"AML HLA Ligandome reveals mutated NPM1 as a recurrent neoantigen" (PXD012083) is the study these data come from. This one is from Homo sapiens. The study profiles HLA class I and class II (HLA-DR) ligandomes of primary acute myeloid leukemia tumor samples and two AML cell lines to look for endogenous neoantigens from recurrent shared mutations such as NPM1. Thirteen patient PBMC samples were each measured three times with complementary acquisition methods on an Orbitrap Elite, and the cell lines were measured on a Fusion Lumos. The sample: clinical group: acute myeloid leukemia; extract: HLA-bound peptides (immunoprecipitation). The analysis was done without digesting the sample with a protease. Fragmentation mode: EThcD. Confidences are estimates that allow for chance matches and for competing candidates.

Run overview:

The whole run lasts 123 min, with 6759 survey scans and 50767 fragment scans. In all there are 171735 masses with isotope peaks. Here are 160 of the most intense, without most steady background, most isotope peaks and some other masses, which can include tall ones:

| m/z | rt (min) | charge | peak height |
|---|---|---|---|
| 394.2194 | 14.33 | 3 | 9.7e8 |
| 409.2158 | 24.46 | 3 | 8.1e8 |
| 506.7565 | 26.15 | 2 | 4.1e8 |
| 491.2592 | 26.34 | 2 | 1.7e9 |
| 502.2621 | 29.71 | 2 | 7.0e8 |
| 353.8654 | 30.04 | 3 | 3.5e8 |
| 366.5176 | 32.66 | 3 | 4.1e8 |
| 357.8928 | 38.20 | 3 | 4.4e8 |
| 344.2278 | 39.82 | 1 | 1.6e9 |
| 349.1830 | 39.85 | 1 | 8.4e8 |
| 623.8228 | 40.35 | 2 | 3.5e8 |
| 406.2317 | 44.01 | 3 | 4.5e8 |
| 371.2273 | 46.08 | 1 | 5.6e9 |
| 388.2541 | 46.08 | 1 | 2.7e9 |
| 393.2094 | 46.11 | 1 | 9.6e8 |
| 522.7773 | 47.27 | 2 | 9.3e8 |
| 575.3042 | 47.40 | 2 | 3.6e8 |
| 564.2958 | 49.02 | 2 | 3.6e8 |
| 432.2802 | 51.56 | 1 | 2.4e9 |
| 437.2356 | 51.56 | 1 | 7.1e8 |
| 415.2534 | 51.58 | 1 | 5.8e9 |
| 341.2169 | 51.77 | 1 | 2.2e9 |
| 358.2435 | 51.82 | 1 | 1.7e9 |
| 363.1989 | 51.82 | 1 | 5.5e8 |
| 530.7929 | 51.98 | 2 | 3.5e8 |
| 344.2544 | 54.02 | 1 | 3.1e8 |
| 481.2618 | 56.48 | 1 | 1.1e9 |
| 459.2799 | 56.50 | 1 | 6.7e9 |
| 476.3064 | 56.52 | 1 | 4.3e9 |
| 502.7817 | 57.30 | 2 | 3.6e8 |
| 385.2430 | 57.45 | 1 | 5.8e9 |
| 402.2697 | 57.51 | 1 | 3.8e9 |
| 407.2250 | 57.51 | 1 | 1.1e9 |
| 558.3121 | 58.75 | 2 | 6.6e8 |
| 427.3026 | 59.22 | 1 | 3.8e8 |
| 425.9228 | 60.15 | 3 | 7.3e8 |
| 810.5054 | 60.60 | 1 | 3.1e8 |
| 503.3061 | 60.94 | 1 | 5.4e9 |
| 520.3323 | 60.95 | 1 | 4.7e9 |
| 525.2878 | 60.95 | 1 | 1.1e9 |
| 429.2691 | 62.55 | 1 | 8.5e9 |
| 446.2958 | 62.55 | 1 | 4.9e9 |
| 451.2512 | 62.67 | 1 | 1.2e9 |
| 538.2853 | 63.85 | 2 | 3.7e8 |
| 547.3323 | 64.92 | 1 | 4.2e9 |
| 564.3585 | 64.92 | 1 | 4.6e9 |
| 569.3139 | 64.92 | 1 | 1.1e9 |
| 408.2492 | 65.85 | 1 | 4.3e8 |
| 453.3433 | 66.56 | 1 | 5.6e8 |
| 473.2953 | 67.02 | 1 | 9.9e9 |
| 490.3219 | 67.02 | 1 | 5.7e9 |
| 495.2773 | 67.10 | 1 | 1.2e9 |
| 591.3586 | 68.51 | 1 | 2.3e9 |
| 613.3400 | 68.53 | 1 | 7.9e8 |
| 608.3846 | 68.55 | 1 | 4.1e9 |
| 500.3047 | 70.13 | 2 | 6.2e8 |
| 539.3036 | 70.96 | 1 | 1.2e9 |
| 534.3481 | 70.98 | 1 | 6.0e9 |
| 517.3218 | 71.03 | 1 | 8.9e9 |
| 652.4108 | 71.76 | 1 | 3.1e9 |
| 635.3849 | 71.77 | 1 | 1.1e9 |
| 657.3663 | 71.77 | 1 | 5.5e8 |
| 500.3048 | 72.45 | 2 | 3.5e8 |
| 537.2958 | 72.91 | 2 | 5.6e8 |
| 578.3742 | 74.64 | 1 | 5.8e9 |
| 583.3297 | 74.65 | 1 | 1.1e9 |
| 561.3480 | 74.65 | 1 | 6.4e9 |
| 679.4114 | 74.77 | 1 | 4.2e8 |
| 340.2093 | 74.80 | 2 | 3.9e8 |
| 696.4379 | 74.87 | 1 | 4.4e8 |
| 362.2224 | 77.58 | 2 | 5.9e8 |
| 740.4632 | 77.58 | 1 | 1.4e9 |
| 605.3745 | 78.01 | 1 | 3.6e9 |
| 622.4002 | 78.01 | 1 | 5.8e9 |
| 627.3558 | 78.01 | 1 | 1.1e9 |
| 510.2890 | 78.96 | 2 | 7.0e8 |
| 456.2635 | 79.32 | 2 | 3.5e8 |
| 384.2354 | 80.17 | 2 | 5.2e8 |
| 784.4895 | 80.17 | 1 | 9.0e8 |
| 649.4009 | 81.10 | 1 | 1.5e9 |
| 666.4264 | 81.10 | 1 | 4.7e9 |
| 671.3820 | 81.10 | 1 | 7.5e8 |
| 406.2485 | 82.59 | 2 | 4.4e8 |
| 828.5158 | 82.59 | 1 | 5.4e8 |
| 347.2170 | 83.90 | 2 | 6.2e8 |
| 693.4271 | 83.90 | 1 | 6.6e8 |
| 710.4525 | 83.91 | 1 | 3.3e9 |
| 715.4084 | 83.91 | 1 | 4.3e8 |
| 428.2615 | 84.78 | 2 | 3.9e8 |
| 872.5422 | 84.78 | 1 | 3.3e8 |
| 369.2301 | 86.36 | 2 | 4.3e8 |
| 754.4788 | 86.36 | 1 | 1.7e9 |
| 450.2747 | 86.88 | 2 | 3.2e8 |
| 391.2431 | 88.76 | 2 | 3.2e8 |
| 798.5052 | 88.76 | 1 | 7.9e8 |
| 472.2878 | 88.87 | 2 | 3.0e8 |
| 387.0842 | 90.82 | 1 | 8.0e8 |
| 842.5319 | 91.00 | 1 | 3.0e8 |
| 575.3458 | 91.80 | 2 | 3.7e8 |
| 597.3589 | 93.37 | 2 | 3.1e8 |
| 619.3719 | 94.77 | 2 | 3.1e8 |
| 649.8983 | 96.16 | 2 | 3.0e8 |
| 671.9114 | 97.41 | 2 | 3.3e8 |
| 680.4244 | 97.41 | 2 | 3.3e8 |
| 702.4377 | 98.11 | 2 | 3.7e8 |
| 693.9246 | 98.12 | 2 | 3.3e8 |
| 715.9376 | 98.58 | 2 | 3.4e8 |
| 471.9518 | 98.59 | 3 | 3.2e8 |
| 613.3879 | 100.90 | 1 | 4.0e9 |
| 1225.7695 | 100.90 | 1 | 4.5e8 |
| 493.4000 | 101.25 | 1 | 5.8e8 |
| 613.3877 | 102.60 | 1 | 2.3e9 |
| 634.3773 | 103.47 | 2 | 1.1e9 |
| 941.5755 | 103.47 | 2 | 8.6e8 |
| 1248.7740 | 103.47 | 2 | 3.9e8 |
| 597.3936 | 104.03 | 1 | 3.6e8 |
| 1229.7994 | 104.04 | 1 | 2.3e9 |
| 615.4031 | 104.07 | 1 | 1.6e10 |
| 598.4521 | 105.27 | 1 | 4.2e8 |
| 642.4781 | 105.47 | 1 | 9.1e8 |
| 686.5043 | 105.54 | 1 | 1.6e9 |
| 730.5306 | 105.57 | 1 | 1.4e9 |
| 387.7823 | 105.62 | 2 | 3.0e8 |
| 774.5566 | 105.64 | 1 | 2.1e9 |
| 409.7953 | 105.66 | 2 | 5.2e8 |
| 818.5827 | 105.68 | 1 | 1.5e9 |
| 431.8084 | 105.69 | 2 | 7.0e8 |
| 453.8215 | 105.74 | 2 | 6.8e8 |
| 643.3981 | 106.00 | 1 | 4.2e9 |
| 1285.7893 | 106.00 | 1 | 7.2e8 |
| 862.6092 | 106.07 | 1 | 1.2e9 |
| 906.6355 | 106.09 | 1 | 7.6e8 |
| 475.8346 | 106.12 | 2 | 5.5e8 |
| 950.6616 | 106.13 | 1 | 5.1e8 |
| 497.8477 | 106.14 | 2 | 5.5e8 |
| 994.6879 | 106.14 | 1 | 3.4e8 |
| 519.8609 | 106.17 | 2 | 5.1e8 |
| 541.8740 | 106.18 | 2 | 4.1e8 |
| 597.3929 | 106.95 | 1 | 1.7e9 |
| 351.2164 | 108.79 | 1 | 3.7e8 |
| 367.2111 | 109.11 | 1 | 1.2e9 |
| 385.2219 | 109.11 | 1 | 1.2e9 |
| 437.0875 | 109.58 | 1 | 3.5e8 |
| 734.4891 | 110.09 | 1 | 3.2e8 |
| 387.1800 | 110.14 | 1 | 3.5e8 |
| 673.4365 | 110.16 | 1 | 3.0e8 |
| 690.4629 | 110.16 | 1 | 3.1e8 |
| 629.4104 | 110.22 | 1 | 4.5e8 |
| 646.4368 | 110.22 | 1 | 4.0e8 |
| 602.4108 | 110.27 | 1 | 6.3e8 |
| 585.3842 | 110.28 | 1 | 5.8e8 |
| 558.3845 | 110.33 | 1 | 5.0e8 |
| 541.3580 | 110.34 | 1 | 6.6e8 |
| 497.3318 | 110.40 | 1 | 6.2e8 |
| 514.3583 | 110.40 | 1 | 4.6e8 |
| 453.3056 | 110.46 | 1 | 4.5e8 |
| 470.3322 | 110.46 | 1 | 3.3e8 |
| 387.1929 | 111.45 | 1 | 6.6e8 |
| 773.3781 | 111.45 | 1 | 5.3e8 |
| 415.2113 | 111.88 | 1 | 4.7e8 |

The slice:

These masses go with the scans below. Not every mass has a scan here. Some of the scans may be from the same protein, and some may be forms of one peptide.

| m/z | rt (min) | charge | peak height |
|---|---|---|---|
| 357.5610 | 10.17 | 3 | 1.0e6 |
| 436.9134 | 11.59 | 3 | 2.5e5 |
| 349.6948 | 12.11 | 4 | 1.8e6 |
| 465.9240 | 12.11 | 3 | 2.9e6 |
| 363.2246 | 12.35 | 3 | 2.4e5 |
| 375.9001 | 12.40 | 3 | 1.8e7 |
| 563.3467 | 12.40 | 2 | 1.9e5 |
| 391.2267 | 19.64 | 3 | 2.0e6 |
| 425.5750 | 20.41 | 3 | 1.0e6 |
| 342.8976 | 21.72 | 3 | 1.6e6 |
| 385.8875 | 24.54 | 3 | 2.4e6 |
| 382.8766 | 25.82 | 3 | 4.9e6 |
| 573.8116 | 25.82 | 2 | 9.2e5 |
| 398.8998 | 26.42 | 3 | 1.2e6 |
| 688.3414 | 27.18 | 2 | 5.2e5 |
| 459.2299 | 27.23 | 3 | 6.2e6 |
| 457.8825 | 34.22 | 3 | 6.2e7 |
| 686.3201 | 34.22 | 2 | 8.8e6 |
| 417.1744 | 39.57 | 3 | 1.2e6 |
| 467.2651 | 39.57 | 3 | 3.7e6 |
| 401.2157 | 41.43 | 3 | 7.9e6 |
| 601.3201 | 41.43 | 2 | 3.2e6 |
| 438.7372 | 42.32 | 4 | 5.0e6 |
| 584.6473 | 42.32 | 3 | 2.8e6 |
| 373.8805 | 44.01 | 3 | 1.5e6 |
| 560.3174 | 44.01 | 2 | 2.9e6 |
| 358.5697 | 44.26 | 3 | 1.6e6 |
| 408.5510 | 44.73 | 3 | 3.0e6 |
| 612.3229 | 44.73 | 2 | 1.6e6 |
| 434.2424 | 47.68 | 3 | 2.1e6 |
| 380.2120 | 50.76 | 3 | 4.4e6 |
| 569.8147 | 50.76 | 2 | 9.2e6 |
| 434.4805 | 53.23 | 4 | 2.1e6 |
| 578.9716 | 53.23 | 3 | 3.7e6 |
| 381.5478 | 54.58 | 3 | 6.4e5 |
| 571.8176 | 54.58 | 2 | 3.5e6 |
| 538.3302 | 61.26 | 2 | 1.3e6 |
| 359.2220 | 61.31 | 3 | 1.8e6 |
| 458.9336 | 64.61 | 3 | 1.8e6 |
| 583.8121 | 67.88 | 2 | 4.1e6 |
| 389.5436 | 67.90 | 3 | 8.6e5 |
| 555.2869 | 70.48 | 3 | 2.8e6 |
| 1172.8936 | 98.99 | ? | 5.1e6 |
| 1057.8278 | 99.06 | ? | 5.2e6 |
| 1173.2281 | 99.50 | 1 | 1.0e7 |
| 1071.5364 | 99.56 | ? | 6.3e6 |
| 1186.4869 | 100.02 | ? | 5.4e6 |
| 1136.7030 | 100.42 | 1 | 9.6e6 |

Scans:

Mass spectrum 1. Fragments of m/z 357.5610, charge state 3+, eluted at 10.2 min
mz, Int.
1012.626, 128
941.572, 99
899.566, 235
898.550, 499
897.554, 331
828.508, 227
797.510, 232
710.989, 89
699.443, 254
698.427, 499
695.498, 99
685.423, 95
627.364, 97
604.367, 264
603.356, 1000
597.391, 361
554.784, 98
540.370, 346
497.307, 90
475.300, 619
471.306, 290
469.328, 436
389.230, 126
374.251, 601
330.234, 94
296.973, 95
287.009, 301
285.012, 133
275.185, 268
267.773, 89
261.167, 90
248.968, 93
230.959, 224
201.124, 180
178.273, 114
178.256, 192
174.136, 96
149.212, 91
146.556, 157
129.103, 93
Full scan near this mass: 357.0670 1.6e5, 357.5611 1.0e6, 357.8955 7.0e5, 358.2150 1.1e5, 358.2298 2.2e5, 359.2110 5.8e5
Labelled peaks:
y1-18: 129.10
c1: 174.14
int(TV): 201.12
c2: 275.19
c3: 374.25
z4: 469.33
c9^2: 471.31
c4: 475.30
z5: 540.37
z6: 597.39
c6: 603.36
z7: 698.43
z7+1: 699.44
z8: 797.51
c8: 828.51
y9-17: 897.55
z9: 898.55
z9+1: 899.57
c9: 941.57
Proposed peptide: RTVTGAKPLK
Posterior probability: 99%

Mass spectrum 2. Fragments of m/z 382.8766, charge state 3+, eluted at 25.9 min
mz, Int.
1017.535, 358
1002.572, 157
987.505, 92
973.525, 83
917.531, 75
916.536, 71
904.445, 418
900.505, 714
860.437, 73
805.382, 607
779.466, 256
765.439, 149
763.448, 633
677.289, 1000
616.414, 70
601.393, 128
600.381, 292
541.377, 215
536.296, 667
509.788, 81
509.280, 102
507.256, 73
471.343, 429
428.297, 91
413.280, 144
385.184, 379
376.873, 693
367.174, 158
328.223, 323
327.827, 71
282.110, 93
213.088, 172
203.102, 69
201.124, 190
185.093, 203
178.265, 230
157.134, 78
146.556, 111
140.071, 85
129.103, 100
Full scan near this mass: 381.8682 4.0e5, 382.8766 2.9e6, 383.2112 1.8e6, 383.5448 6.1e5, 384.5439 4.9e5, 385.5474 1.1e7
Labelled peaks:
y1-18: 129.10
a2: 203.10
b2-18: 213.09
precursor-18^3: 376.87
c3: 385.18
z4: 471.34
c8^2: 509.28
z5: 600.38
z5+1: 601.39
y5: 616.41
c5: 677.29
z6: 763.45
y6: 779.47
c6: 805.38
z7: 900.51
c7: 904.45
y7: 916.54
y7+i: 917.53
c8: 1017.54
Proposed peptide: ETHYEKVLK
Posterior probability: 99%

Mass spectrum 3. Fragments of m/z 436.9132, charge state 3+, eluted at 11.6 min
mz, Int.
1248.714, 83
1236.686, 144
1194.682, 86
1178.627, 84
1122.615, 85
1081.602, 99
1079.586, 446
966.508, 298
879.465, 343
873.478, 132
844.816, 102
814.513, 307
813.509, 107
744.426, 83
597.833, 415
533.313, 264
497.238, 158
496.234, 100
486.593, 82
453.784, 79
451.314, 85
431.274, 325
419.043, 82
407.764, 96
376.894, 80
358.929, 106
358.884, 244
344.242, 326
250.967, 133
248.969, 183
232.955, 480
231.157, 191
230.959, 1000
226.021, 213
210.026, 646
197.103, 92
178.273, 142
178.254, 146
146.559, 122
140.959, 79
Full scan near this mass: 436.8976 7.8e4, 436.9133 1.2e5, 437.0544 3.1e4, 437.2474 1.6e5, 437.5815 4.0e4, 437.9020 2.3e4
Labelled peaks:
b2-17: 197.10
c2: 231.16
c3: 344.24
c7^2: 407.76
c4: 431.27
z4: 496.23
z4+1: 497.24
c9^2: 533.31
c10^2: 597.83
c7-1: 813.51
c7: 814.51
z7: 879.47
z8: 966.51
z9: 1079.59
Proposed peptide: GRISRARHNEL
Posterior probability: 99%

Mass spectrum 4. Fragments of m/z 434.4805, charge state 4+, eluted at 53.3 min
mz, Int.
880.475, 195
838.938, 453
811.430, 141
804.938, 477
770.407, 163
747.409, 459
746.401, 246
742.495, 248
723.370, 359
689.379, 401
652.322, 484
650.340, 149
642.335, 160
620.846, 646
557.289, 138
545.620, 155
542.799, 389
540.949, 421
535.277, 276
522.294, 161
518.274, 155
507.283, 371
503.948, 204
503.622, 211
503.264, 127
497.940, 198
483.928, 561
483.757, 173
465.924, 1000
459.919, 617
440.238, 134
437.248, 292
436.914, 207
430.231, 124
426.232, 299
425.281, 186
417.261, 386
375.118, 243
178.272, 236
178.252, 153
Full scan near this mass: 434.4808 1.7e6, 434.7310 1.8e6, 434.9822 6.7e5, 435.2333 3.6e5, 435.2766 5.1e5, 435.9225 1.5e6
Compared with scan 3, this peptide measures about 426.18 Da heavier. Shifted by that mass, divided by the ion's charge: scan 3's c3 to 770.41 (c7 here), c7^2 to 620.85 (c11^2 here), c9^2 to 746.40 (c13^2 here).
Labelled peaks:
precursor-17^4: 430.23
y11^3: 436.91
y11^3+i: 437.25
z7^2: 440.24
c12^3: 459.92
y12^3: 465.92
z8^2: 483.76
c13^3: 497.94
y13^3: 503.62
c9^2: 507.28
b14^3: 535.28
c14^3: 540.95
c10^2: 542.80
c11^2: 620.85
y5-18: 650.34
z5: 652.32
c12^2: 689.38
z6: 723.37
c13^2: 746.40
c7: 770.41
z7+1: 880.48
Proposed peptide: [Gln->pyro-Glu]-QDLSGRISRARHNEL
Posterior probability: 99%

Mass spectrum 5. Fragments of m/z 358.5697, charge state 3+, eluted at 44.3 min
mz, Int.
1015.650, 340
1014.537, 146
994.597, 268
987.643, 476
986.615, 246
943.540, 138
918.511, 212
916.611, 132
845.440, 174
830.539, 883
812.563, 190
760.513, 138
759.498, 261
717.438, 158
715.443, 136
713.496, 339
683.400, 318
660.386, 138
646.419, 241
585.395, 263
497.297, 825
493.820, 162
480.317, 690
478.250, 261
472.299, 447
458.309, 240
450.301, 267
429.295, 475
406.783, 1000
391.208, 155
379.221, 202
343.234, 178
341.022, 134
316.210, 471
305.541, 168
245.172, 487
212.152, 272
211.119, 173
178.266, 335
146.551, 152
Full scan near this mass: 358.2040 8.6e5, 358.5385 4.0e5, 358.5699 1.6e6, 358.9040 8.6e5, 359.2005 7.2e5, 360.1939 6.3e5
Labelled peaks:
b2-17: 211.12
c2: 245.17
c3: 316.21
c7^2: 406.78
c4: 429.30
c8^2: 480.32
z8^2: 493.82
c5: 585.40
z5: 646.42
c6: 713.50
z6: 759.50
z6+1: 760.51
c7: 812.56
z7: 830.54
z8+1: 987.64
Proposed peptide: ARALRKVFL
Posterior probability: 99%

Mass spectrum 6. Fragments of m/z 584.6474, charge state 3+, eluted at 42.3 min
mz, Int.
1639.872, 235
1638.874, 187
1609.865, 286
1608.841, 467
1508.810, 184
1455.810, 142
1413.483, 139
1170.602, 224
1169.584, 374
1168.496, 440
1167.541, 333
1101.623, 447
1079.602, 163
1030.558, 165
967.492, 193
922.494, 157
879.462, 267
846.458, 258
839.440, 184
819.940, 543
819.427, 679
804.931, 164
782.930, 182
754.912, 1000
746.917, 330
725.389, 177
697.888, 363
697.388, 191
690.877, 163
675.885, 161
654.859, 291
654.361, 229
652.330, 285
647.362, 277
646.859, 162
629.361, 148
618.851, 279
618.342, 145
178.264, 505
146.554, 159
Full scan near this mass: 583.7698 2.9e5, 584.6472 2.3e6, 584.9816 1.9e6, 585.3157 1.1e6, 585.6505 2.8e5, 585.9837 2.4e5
Compared with scan 4, the neutral mass is about 17.03 Da heavier. Shared peaks include that scan's z5. Shifted by that mass, divided by the ion's charge: scan 4's c11^2 to 629.36, c12^2 to 697.89.
Labelled peaks:
z10^2: 618.34
c11^2: 629.36
z11^2: 646.86
z5: 652.33
y11^2: 654.86
c12^2: 697.89
z13^2: 746.92
y13^2: 754.91
c14^2: 819.43
b8-18: 839.44
z7: 879.46
c9: 1030.56
z9: 1079.60
c10: 1101.62
c13: 1508.81
Proposed peptide: QDLSGRISRARHNEL
Posterior probability: 99%

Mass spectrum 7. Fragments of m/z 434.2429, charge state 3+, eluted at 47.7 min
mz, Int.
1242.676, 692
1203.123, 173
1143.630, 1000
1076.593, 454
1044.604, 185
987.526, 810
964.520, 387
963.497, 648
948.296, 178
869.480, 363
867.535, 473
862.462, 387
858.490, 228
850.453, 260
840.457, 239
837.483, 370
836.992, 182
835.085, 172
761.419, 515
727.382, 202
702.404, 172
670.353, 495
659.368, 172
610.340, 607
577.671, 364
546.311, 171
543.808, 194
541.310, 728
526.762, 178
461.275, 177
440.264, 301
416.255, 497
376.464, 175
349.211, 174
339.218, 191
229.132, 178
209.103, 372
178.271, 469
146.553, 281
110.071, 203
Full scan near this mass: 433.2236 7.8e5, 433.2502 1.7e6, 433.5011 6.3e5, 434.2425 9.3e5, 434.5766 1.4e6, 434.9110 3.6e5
Labelled peaks:
immonium H: 110.07
b2: 209.10
c3: 339.22
c4: 440.26
c5: 541.31
c6: 670.35
c7: 727.38
z6: 761.42
c8: 840.46
z7: 862.46
z8+1: 964.52
c9: 987.53
z9: 1076.59
c10: 1143.63
Proposed peptide: HALTTEGIFRR
Posterior probability: 99%

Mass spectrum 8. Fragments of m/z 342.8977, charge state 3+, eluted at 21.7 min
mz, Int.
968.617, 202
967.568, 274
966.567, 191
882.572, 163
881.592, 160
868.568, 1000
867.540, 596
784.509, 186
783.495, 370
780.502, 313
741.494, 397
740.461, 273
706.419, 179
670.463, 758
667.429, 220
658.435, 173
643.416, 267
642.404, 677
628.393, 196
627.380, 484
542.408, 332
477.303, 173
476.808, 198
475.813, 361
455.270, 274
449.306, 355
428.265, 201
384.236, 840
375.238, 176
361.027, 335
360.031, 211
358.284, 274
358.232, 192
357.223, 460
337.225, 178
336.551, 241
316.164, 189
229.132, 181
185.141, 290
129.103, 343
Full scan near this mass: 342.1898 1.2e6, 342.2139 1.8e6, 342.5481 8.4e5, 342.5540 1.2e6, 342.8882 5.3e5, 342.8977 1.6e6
Labelled peaks:
y1-18: 129.10
precursor-17^3: 337.23
y3-17: 357.22
z3: 358.23
c3: 358.28
c8^2: 449.31
c5: 542.41
c6: 670.46
c7: 741.49
z7: 783.50
z7+1: 784.51
z8: 882.57
Proposed peptide: KVLALQARK
Posterior probability: 99%

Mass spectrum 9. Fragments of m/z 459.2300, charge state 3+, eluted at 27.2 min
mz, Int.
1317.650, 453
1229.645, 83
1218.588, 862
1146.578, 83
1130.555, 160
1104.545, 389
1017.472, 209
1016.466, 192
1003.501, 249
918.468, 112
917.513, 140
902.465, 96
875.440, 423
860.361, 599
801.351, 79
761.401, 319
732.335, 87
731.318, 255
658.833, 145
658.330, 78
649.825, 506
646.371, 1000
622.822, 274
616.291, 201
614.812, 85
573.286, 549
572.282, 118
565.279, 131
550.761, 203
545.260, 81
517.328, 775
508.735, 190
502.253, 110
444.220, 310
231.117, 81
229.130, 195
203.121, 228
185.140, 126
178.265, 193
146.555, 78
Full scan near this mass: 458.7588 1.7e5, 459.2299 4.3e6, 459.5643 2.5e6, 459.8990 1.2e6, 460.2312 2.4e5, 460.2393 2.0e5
Labelled peaks:
a2: 203.12
b2: 231.12
z4: 502.25
z8^2: 508.74
c4: 517.33
z9^2: 565.28
y9^2: 573.29
z10^2: 614.81
z5: 616.29
y10^2: 622.82
c5: 646.37
z6: 731.32
c6: 761.40
z7: 860.36
c7: 875.44
c8: 1003.50
z8: 1016.47
z8+1: 1017.47
c9: 1104.55
z9+1: 1130.56
c10: 1218.59
Proposed peptide: MVIREDNQTNR
Posterior probability: 99%

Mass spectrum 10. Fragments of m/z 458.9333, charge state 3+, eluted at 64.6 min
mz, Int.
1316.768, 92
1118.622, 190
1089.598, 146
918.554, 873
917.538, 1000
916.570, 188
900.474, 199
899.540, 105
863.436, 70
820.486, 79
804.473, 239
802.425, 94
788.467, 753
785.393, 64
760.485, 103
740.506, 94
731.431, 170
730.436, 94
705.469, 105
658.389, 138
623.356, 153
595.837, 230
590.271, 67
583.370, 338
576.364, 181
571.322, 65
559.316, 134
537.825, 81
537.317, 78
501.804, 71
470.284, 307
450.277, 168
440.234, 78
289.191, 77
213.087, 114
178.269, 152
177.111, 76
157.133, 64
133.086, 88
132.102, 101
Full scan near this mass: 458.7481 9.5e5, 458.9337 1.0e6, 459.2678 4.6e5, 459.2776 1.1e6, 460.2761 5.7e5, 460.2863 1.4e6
Labelled peaks:
a2: 157.13
z8^2: 501.80
z9^2: 559.32
y10^2: 595.84
c11^2: 623.36
z6: 740.51
c8: 863.44
c10: 1089.60
Proposed peptide: ALGDFDRALLRK
Posterior probability: 90%

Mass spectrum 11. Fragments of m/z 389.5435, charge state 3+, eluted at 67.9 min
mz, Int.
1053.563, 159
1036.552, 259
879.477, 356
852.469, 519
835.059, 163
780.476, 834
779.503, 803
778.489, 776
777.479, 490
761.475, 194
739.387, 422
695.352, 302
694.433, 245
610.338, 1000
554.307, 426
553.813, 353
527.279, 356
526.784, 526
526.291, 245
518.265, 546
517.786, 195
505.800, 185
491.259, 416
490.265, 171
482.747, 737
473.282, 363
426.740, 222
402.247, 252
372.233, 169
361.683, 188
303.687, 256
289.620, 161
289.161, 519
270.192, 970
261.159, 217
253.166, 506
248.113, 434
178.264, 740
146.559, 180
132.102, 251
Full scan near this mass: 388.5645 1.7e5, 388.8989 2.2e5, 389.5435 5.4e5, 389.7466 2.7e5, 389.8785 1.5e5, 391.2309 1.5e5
Labelled peaks:
y1: 132.10
int(RL): 270.19
c2: 289.16
b6^2: 361.68
c3: 402.25
c7^2: 426.74
c4: 473.28
b8^2: 482.75
c8^2: 491.26
y9-17^2: 517.79
b9^2: 518.27
y9^2: 526.29
c9^2: 526.78
c5: 610.34
z6: 695.35
c6: 739.39
c7: 852.47
z8: 879.48
Proposed peptide: DRLAHEIEAL
Posterior probability: 99%

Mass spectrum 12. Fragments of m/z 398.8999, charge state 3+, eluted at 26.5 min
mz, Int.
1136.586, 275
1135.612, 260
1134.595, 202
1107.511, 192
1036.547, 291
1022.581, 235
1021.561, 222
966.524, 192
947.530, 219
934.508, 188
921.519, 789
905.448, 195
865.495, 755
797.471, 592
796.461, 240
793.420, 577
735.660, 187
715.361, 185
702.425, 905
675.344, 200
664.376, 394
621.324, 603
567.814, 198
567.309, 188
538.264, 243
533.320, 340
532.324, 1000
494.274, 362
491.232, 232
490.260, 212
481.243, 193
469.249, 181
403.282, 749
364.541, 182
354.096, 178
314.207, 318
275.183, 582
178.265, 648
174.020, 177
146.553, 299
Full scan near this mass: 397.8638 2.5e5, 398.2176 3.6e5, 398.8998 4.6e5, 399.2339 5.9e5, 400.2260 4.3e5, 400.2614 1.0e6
Labelled peaks:
c2: 275.18
c3: 403.28
z4: 494.27
c4: 532.32
y5: 567.31
z6: 664.38
c6: 702.43
z7: 793.42
c7: 865.50
z8: 921.52
c8: 966.52
y9-17: 1021.56
z9: 1022.58
Proposed peptide: RTKELGYTVK
Posterior probability: 99%

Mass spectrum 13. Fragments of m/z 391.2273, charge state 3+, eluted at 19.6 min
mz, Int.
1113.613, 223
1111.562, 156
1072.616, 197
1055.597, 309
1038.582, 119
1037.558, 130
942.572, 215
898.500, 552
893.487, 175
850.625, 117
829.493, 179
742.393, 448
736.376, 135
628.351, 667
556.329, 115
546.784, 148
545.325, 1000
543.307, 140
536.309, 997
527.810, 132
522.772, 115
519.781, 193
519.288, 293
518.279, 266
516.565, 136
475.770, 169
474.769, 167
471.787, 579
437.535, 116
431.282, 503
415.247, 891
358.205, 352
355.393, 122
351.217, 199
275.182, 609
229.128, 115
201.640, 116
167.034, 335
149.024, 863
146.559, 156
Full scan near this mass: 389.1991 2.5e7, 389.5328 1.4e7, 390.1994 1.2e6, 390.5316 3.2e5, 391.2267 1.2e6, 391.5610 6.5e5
Labelled peaks:
c2: 275.18
c5^2: 351.22
c6^2: 415.25
c3: 431.28
c7^2: 471.79
b8-17^2: 519.29
z8^2: 527.81
c8^2: 536.31
c4: 545.33
z5: 628.35
z6: 742.39
c6: 829.49
z7: 898.50
c7: 942.57
b8-17: 1037.56
Proposed peptide: TRRNRQLEV
Posterior probability: 99%

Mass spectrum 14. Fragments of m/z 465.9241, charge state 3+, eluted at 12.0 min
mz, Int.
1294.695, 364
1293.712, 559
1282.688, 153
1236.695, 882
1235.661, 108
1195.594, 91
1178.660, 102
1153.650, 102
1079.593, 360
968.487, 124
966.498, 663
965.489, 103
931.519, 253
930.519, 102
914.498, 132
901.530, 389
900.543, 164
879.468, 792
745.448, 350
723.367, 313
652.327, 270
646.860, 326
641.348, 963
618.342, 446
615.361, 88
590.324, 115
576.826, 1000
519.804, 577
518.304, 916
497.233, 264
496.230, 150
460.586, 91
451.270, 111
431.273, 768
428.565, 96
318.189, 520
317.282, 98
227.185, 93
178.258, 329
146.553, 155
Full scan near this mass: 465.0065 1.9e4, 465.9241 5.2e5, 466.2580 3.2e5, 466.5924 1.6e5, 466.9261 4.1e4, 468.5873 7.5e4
Relative to scan 3, this peptide measures about 87.03 Da heavier. Recurring here: that scan's z4, z7, z8 and z9. Moved by the same mass, divided by the ion's charge: that scan's c2 to 318.19 (c3 here), c3 to 431.27 (c4 here), c4 to 518.30 (c5 here), c7 to 901.53 (c8 here), c7^2 to 451.27 (c8^2 here).
Labelled peaks:
c3: 318.19
c4: 431.27
c8^2: 451.27
z4: 496.23
z4+1: 497.23
c5: 518.30
c9^2: 519.80
c10^2: 576.83
z10^2: 618.34
c11^2: 641.35
z11^2: 646.86
z5: 652.33
z6: 723.37
c7: 745.45
z7: 879.47
c8: 901.53
y8-17: 965.49
z8: 966.50
z9: 1079.59
z10+1: 1236.70
z11+1: 1293.71
Proposed peptide: SGRISRARHNEL
Posterior probability: 99%

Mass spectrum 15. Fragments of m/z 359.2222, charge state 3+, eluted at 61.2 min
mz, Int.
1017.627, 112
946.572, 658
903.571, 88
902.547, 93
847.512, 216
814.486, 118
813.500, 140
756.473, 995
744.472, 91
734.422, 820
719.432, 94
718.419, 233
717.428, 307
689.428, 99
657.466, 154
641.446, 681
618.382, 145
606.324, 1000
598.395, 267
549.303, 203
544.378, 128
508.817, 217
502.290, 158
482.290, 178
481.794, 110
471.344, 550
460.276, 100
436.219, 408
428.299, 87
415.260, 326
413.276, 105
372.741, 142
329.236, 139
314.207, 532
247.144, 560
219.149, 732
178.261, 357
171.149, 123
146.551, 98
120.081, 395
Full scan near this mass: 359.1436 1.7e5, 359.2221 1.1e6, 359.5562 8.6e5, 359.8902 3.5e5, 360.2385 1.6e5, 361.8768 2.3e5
Labelled peaks:
immonium F: 120.08
a2: 219.15
b2: 247.14
y6^2: 329.24
y8^2: 415.26
c4: 436.22
z4: 471.34
y5: 544.38
c5: 549.30
c6: 606.32
z6: 641.45
y6: 657.47
c7: 734.42
z7: 756.47
z8: 813.50
c8: 847.51
c9: 946.57
Proposed peptide: FVGDLGKIVK
Posterior probability: 99%

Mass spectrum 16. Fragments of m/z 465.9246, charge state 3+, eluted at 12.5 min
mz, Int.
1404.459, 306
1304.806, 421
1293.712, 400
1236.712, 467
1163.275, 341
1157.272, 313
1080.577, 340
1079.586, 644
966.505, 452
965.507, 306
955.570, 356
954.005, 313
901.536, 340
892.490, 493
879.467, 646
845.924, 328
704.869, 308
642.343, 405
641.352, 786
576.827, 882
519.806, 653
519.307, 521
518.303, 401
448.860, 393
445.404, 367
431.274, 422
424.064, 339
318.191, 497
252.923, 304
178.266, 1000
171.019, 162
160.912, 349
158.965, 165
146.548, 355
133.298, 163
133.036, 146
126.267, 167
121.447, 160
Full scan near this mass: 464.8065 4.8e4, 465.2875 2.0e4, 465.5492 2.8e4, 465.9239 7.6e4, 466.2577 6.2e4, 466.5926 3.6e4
Same precursor as scan 14. The peaks in common include scan 14's c5, c8, c9^2, c10^2, c11^2, z7, z8 and z9.
Labelled peaks:
c3: 318.19
c4: 431.27
c5: 518.30
c9^2: 519.81
c10^2: 576.83
c11^2: 641.35
z7: 879.47
c8: 901.54
y8-17: 965.51
z8: 966.51
z9: 1079.59
z11+1: 1293.71
Proposed peptide: SGRISRARHNEL
Posterior probability: 99%

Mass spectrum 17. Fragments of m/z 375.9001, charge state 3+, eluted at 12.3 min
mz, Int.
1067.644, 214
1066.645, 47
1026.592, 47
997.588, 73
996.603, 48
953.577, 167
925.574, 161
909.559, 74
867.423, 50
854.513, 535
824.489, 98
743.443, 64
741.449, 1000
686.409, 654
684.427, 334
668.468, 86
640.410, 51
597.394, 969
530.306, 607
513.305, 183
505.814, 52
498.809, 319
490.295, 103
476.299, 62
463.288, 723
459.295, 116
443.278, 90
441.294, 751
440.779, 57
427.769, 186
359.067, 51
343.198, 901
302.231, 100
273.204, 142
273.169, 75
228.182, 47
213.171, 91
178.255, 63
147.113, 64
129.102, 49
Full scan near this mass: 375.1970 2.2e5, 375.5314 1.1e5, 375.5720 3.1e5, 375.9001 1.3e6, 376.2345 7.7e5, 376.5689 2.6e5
Labelled peaks:
y1-18: 129.10
y1: 147.11
a2: 228.18
z3: 273.17
c2: 273.20
y7-17^2: 343.20
c8^2: 427.77
c4: 441.29
z5: 443.28
y5: 459.30
c9^2: 463.29
y10-18^2: 476.30
b10^2: 490.30
c10^2: 498.81
z6: 530.31
c5: 597.39
c6: 684.43
z7: 686.41
c7: 741.45
c9: 925.57
z10: 953.58
c10: 996.60
Proposed peptide: RVAPRSGLAAK
Posterior probability: 99%

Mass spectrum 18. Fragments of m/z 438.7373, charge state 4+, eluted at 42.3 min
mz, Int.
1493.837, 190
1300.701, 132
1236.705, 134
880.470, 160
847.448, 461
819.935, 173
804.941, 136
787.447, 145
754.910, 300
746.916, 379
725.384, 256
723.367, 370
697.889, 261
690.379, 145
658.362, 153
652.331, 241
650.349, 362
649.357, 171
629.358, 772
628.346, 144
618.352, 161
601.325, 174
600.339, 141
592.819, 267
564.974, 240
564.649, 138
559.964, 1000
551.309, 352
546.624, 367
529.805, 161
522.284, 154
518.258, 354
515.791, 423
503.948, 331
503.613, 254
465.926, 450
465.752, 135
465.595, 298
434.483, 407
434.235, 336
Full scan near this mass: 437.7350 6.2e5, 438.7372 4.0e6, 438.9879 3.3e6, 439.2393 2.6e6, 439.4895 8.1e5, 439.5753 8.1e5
The same neutral mass as scan 6, in a different charge state and at about the same time. The peaks in common include scan 6's c11^2, c12^2, y13^2, z5, z10^2 and z13^2.
Labelled peaks:
precursor-18^4: 434.24
precursor-17^4: 434.48
c12^3: 465.60
y12^3: 465.93
y13^3: 503.61
y13^3+i: 503.95
c9^2: 515.79
c5: 518.26
c14^3: 546.62
c10^2: 551.31
z10^2: 618.35
c11^2: 629.36
y5-18: 650.35
z5: 652.33
z12^2: 690.38
c12^2: 697.89
z6: 723.37
z13^2: 746.92
y13^2: 754.91
c7: 787.45
z7+1: 880.47
z13+1: 1493.84
Proposed peptide: QDLSGRISRARHNEL
Posterior probability: 99%

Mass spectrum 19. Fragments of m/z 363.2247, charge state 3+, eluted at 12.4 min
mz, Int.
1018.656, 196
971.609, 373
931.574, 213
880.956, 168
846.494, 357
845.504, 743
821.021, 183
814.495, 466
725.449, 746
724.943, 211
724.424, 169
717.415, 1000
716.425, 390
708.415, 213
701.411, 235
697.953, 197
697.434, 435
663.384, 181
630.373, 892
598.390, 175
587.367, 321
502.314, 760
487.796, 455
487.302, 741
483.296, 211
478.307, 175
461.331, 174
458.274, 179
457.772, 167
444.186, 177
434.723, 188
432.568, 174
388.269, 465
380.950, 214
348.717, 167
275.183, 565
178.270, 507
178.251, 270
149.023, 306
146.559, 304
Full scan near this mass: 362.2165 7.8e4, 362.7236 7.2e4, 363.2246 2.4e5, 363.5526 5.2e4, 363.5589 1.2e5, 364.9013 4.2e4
Labelled peaks:
c2: 275.18
c3: 388.27
c8^2: 487.30
c4: 502.31
z5: 587.37
c5: 630.37
z6: 701.41
z7: 814.50
c7: 845.50
z8+1: 971.61
Proposed peptide: TRLNQSKKL
Posterior probability: 99%

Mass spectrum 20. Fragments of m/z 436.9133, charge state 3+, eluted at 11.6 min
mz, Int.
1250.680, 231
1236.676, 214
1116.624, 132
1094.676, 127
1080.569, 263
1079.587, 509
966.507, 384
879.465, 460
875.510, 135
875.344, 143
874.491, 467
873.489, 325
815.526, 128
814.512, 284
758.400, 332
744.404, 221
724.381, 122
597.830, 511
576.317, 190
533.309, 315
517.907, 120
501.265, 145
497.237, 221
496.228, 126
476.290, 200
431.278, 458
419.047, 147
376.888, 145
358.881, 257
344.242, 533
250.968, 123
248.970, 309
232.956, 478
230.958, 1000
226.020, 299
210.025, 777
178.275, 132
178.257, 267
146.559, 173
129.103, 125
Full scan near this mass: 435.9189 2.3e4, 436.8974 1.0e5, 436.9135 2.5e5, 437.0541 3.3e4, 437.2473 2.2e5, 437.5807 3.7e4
The same precursor as scan 3 and at about the same time. Shared peaks include that scan's c4, c7, c9^2, c10^2, z4, z7, z8 and z9.
Labelled peaks:
c3: 344.24
c4: 431.28
c8^2: 476.29
z4: 496.23
z4+1: 497.24
c9^2: 533.31
c10^2: 597.83
c7: 814.51
z7: 879.47
z8: 966.51
z9: 1079.59
Proposed peptide: GRISRARHNEL
Posterior probability: 99%

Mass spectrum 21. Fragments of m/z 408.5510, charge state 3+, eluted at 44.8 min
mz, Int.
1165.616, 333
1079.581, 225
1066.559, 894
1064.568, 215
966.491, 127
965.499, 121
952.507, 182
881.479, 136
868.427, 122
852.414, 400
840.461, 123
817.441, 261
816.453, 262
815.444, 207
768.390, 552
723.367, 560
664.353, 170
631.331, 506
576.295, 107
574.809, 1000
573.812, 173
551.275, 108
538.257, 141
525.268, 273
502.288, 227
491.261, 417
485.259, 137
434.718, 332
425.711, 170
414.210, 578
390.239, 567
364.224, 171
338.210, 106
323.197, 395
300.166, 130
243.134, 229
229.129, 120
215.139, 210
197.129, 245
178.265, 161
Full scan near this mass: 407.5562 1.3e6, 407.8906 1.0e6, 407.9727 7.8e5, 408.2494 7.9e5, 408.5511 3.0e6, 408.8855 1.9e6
Labelled peaks:
a2: 215.14
b2: 243.13
b3-18: 338.21
y7-18^2: 425.71
y7^2: 434.72
b4: 485.26
y8^2: 491.26
c4: 502.29
b9^2: 525.27
c5: 631.33
z6: 723.37
c6: 768.39
z7: 852.41
y7: 868.43
c7: 881.48
c8: 952.51
z8: 965.50
c9: 1066.56
z9+1: 1079.58
Proposed peptide: EIIEEHLANR
Posterior probability: 99%

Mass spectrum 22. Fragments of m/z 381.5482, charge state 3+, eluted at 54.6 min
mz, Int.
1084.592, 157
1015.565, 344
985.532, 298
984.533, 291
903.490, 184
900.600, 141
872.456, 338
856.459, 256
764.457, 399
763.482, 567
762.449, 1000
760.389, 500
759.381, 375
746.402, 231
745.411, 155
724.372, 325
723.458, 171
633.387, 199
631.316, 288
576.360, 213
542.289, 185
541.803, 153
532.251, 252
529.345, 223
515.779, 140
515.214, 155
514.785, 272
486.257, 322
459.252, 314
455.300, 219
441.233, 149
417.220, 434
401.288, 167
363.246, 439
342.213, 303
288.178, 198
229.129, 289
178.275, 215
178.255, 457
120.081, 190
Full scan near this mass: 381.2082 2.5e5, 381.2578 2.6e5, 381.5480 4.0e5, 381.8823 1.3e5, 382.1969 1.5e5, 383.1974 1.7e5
Labelled peaks:
c2: 288.18
y3: 401.29
c3: 417.22
c8^2: 514.79
b4: 515.21
y4: 529.35
c4: 532.25
c5: 631.32
c6: 759.38
z7: 856.46
c7: 872.46
Proposed peptide: RNEDVQLRL
Posterior probability: 99%

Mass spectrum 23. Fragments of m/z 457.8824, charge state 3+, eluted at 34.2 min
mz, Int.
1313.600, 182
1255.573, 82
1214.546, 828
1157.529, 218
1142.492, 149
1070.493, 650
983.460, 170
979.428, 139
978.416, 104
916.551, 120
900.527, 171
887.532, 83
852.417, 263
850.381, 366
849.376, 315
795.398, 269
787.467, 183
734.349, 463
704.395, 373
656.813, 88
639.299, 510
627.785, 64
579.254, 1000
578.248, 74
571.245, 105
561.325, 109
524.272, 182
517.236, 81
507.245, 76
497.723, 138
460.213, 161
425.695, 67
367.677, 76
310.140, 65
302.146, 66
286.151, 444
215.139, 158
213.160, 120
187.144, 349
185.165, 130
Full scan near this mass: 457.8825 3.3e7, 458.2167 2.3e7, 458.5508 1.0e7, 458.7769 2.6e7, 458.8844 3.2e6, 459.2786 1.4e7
Labelled peaks:
a2: 187.14
b2: 215.14
y3-17: 302.15
z7^2: 367.68
y9^2: 497.72
b4: 507.25
c4: 524.27
z10^2: 571.25
z6: 578.25
y10^2: 579.25
z11^2: 627.79
c5: 639.30
z7: 734.35
c6: 795.40
z8: 849.38
z8+1: 850.38
c7: 852.42
z9: 978.42
z9+1: 979.43
c8: 983.46
c9: 1070.49
z10+1: 1142.49
c10: 1157.53
c11: 1214.55
z11+1: 1255.57
Proposed peptide: TIYEDRGMSSGR
Posterior probability: 99%

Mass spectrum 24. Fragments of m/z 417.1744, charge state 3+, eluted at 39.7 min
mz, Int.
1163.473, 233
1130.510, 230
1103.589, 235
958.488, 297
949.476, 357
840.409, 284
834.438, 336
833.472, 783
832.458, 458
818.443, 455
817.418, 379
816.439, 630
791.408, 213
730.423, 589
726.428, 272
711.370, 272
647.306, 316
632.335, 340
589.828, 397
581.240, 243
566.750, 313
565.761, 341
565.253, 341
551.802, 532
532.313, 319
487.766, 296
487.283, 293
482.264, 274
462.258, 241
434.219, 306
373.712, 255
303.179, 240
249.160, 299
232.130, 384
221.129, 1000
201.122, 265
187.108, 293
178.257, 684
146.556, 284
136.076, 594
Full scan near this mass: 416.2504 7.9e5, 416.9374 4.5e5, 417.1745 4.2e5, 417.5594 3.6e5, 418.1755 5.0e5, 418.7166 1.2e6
Labelled peaks: nothing assigned
Proposed peptide: unknown

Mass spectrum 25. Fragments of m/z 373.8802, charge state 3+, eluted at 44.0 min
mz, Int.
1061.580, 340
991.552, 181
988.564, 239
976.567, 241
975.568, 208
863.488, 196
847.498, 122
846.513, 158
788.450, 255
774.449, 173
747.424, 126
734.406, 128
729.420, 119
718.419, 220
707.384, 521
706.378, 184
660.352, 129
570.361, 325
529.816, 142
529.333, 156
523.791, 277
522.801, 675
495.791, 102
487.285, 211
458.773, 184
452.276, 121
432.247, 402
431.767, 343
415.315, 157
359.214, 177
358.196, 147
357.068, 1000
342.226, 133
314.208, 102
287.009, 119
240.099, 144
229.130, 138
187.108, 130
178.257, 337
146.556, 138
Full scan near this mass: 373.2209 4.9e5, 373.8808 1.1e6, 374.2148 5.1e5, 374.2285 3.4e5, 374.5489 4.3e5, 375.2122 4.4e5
Labelled peaks:
b2-18: 240.10
z6^2: 342.23
y7^2: 431.77
c6^2: 432.25
y8-17^2: 487.29
y8^2: 495.79
z5: 570.36
c5-1: 706.38
c5: 707.38
z7: 846.51
c6: 863.49
c7-1: 975.57
c7: 976.57
Proposed peptide: EQYIRRLAA
Posterior probability: 99%

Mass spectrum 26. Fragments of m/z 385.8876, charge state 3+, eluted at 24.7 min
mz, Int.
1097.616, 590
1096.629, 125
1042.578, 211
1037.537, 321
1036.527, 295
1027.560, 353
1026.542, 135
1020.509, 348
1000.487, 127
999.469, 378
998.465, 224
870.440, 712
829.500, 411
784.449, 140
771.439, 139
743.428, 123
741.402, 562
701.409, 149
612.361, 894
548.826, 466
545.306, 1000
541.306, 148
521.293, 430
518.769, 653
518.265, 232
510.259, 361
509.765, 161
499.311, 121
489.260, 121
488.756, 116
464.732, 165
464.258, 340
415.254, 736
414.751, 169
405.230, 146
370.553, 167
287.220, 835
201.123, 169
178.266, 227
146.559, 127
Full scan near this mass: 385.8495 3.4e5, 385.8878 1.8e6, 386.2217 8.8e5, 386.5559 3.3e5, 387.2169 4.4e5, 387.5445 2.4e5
Labelled peaks:
c2: 287.22
c6^2: 415.25
b7^2: 464.26
c8^2: 521.29
c4: 545.31
z5: 612.36
c5: 701.41
z6: 741.40
c6: 829.50
z7: 870.44
z8: 1026.54
z8+1: 1027.56
y8: 1042.58
Proposed peptide: IREERKDPL
Posterior probability: 99%

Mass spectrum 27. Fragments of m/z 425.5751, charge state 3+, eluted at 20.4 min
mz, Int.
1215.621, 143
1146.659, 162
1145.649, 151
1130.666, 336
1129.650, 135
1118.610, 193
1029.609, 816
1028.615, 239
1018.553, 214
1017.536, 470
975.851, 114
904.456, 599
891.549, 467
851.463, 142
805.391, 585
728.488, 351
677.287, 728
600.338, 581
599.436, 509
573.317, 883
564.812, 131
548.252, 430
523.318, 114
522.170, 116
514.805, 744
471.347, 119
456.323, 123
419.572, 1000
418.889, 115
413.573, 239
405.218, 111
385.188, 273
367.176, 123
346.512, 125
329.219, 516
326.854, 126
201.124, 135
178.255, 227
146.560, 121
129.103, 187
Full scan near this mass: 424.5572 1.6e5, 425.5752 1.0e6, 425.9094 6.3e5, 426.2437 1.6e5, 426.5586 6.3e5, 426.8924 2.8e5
Against scan 2, the neutral mass is about 128.10 Da heavier. Shared peaks include scan 2's c3, c5, c6, c7 and c8. Moved by the same mass, divided by the ion's charge: that scan's c8^2 to 573.32 (c9^2 here), z4 to 599.44 (z5 here), z5 to 728.49 (z6 here), z6 to 891.55 (z7 here), z7 to 1028.62 (z8 here).
Labelled peaks:
y1-18: 129.10
c3: 385.19
precursor-18^3: 419.57
z4: 471.35
z8^2: 514.81
c4: 548.25
b9^2: 564.81
c9^2: 573.32
z5: 599.44
c5: 677.29
z6: 728.49
c6: 805.39
z7: 891.55
c7: 904.46
c8: 1017.54
z8: 1028.62
z8+1: 1029.61
z9: 1129.65
z9+1: 1130.67
y9: 1145.65
y9+i: 1146.66
Proposed peptide: ETHYEKVLKK
Posterior probability: 99%

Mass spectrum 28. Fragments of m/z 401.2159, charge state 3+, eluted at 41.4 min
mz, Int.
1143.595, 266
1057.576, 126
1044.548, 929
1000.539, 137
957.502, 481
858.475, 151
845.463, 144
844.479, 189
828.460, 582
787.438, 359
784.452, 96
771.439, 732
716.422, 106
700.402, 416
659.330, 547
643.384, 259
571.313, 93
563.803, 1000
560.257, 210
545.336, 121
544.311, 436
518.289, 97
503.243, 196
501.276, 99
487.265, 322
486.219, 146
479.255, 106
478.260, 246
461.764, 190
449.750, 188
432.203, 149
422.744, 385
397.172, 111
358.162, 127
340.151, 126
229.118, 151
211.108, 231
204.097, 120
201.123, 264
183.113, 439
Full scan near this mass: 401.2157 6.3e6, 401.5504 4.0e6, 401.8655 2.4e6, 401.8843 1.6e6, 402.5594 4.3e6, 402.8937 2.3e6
Labelled peaks:
a2: 201.12
b2-18: 211.11
b2: 229.12
b3-18: 340.15
b3: 358.16
b4-18: 397.17
y8^2: 422.74
y9-18^2: 478.26
z9^2: 479.26
b5: 486.22
y9^2: 487.27
c5: 503.24
z4: 544.31
z5: 643.38
c7: 659.33
z6: 700.40
y6: 716.42
z7: 771.44
c8: 787.44
z8: 828.46
y8: 844.48
c9: 858.48
z9: 957.50
c10: 1044.55
z10+1: 1057.58
Proposed peptide: EVEGAGVKAWR
Posterior probability: 99%

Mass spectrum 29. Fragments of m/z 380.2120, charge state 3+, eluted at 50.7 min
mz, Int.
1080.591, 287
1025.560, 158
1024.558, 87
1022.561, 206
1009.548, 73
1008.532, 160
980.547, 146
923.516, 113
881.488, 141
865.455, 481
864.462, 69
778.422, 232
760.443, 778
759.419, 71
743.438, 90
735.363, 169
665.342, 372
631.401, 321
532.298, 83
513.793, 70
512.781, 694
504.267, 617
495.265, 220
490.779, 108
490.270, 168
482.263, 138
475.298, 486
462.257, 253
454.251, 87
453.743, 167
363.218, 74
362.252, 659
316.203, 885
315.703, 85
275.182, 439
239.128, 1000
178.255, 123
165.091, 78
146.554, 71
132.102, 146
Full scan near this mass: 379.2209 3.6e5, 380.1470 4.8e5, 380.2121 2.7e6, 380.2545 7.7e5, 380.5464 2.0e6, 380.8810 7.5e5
Labelled peaks:
y1: 132.10
c2: 275.18
c5^2: 316.20
b7^2: 453.74
c7^2: 462.26
c4: 475.30
b8-18^2: 495.27
b8^2: 504.27
c8^2: 512.78
c5: 631.40
z5: 665.34
c6: 760.44
z6: 778.42
z7: 865.46
c7: 923.52
z8+1: 1022.56
c8: 1024.56
Proposed peptide: TRSLREYTL
Posterior probability: 99%

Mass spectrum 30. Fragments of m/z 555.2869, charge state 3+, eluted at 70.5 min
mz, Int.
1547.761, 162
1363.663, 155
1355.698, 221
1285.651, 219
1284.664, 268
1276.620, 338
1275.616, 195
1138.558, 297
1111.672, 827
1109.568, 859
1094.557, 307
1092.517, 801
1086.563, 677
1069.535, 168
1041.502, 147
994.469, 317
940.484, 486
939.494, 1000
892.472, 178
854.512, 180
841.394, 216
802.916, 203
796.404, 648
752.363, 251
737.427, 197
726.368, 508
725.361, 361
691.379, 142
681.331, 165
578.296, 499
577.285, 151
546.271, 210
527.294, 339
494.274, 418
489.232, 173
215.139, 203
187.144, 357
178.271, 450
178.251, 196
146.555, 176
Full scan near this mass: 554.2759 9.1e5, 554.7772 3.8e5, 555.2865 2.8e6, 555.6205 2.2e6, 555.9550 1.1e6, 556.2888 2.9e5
Labelled peaks:
a2: 187.14
b2: 215.14
y5: 494.27
c5: 527.29
y14^2: 725.36
z7: 726.37
c7: 737.43
c15^2: 796.40
z8: 841.39
c9: 939.49
y10: 1041.50
b10: 1069.54
c10: 1086.56
z11: 1138.56
z12: 1275.62
c12: 1284.66
c13: 1355.70
z13+1: 1363.66
Proposed peptide: TLASHLPSDFTPAVHA
Posterior probability: 99%

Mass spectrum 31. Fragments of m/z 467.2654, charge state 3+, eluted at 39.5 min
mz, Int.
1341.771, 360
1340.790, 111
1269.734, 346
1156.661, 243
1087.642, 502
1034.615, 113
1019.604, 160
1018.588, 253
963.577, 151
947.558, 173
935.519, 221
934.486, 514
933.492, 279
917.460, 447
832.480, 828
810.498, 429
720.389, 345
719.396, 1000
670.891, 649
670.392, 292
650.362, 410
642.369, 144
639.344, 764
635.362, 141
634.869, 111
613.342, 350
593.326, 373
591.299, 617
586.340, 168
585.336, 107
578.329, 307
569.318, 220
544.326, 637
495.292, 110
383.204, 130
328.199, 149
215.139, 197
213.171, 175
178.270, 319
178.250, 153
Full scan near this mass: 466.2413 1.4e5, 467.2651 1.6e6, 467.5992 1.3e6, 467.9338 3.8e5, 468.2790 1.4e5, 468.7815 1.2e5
Labelled peaks:
y2: 215.14
c3: 383.20
c9^2: 544.33
z5: 569.32
z10^2: 578.33
y5: 585.34
y10^2: 586.34
c5: 591.30
b10^2: 593.33
z11^2: 634.87
c11^2: 650.36
c6: 719.40
z7: 810.50
c7: 832.48
z8: 947.56
y8: 963.58
z9: 1018.59
z9+1: 1019.60
y9: 1034.62
c9: 1087.64
z10+1: 1156.66
Proposed peptide: DLHAHKLRVDPV
Posterior probability: 99%

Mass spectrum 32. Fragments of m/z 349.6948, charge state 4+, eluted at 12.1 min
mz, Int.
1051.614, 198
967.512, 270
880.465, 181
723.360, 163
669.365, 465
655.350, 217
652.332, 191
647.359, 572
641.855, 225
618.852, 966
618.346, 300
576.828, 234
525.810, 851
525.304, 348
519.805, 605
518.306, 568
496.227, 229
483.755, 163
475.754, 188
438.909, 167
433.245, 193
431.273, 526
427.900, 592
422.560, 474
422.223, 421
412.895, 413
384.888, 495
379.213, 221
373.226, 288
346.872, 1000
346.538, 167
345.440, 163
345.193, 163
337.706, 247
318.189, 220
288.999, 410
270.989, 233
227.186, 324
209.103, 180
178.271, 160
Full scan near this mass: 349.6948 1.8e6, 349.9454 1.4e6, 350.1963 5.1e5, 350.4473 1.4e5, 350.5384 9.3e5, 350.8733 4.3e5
The same neutral mass as scan 14, in a different charge state and at about the same time. The peaks in common include scan 14's c4, c5, c9^2, c10^2, z4, z5, z6 and z10^2.
Labelled peaks:
c3: 318.19
c6^2: 337.71
precursor-18^4: 345.19
precursor-17^4: 345.44
c9^3: 346.87
c7^2: 373.23
b10^3: 379.21
c10^3: 384.89
b11^3: 422.22
b11^3+i: 422.56
c11^3: 427.90
c4: 431.27
z8^2: 483.76
z4: 496.23
c5: 518.31
c9^2: 519.81
c10^2: 576.83
z10^2: 618.35
z5: 652.33
z6: 723.36
z8+1: 967.51
Proposed peptide: SGRISRARHNEL
Posterior probability: 99%

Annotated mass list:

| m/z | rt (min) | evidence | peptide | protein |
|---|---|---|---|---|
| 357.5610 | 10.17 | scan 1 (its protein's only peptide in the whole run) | RTVTGAKPLK | KIF22 (rests on one peptide) |
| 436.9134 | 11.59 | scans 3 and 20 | GRISRARHNEL | LRPAP1 |
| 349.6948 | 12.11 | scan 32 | SGRISRARHNEL | LRPAP1 |
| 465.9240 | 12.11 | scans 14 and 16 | SGRISRARHNEL | LRPAP1 |
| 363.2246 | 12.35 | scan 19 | TRLNQSKKL | SPECC1L |
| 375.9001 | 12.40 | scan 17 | RVAPRSGLAAK | DUT |
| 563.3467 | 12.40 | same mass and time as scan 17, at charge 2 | RVAPRSGLAAK | DUT |
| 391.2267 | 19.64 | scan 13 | TRRNRQLEV | TEP1 |
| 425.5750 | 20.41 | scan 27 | ETHYEKVLKK | GOLGA7 (or a close relative) |
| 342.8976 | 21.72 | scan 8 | KVLALQARK | SRPK1 |
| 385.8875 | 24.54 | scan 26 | IREERKDPL | SPECC1L |
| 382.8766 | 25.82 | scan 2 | ETHYEKVLK | GOLGA7 (or a close relative) |
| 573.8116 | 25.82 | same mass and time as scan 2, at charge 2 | ETHYEKVLK | GOLGA7 (or a close relative) |
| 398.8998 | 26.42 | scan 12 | RTKELGYTVK | LRPAP1 |
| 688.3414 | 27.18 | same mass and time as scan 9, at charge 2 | MVIREDNQTNR | GNAS |
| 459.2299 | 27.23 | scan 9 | MVIREDNQTNR | GNAS |
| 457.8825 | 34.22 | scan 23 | TIYEDRGMSSGR | GOLGA7 |
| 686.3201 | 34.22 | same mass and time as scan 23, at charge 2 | TIYEDRGMSSGR | GOLGA7 |
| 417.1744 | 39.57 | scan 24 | unknown | - |
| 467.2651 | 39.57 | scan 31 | DLHAHKLRVDPV | HBA of Bos taurus (or a close relative), a contaminant |
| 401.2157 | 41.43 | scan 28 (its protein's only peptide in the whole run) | EVEGAGVKAWR | ARRDC1 (rests on one peptide) |
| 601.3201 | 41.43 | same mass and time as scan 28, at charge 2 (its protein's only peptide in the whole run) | EVEGAGVKAWR | ARRDC1 (rests on one peptide) |
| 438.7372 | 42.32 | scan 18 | QDLSGRISRARHNEL | LRPAP1 |
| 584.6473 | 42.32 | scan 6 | QDLSGRISRARHNEL | LRPAP1 |
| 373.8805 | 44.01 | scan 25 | EQYIRRLAA | SRPK1 |
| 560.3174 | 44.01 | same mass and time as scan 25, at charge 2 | EQYIRRLAA | SRPK1 |
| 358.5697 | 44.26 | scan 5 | ARALRKVFL | PES1 |
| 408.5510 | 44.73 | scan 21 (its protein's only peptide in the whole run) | EIIEEHLANR | HPF1 (rests on one peptide) |
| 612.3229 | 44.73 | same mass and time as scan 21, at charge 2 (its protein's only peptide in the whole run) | EIIEEHLANR | HPF1 (rests on one peptide) |
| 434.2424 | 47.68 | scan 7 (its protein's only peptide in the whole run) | HALTTEGIFRR | ARHGAP1 (rests on one peptide) |
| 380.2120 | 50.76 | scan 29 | TRSLREYTL | NRDC |
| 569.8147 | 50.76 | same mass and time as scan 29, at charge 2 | TRSLREYTL | NRDC |
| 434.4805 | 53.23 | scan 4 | [Gln->pyro-Glu]-QDLSGRISRARHNEL | LRPAP1 |
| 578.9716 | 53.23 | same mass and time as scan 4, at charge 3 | [Gln->pyro-Glu]-QDLSGRISRARHNEL | LRPAP1 |
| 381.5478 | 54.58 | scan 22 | RNEDVQLRL | PPP2R1A (or a close relative) |
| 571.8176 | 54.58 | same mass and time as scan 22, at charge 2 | RNEDVQLRL | PPP2R1A (or a close relative) |
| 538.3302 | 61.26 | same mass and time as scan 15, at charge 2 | FVGDLGKIVK | AZIN1 |
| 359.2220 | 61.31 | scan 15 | FVGDLGKIVK | AZIN1 |
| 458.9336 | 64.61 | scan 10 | ALGDFDRALLRK | GTPBP2 |
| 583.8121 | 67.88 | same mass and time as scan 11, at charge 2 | DRLAHEIEAL | NRDC |
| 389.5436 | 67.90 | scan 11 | DRLAHEIEAL | NRDC |
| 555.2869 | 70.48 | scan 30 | TLASHLPSDFTPAVHA | HBA of Bos taurus (or a close relative), a contaminant |
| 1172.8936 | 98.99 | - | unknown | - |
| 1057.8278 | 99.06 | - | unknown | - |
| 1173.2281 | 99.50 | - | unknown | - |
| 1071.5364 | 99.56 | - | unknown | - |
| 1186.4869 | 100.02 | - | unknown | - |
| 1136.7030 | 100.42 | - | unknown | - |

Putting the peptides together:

- Scans 2, 23 and 27: 3 peptides of Golgin subfamily A member 7 (GOLGA7, Q7Z5G4). These scans cover residues 83-92 and 126-137 of its 137 residues. 2 of the peptides could also come from a close relative.
- Scans 3, 4, 6, 12, 14, 16, 18, 20 and 32: 4 peptides of Alpha-2-macroglobulin receptor-associated protein (LRPAP1, P30533). These scans cover residues 330-339 and 343-357 of its 357 residues.
- Scans 8 and 25: 2 peptides of SRSF protein kinase 1 (SRPK1, Q96SB4). These scans cover residues 4-12 and 225-233 of its 655 residues.
- Scans 11 and 29: 2 peptides of Nardilysin (NRDC, O43847). These scans cover residues 928-936 and 1051-1060 of its 1151 residues.
- Scans 19 and 26: 2 peptides of Cytospin-A (SPECC1L, Q69YQ0). These scans cover residues 130-138 and 994-1002 of its 1117 residues.
- Scans 30 and 31: 2 peptides of Hemoglobin subunit alpha (HBA, P01966, Bos taurus), a common contaminant. These scans cover residues 86-97 and 109-124 of its 142 residues.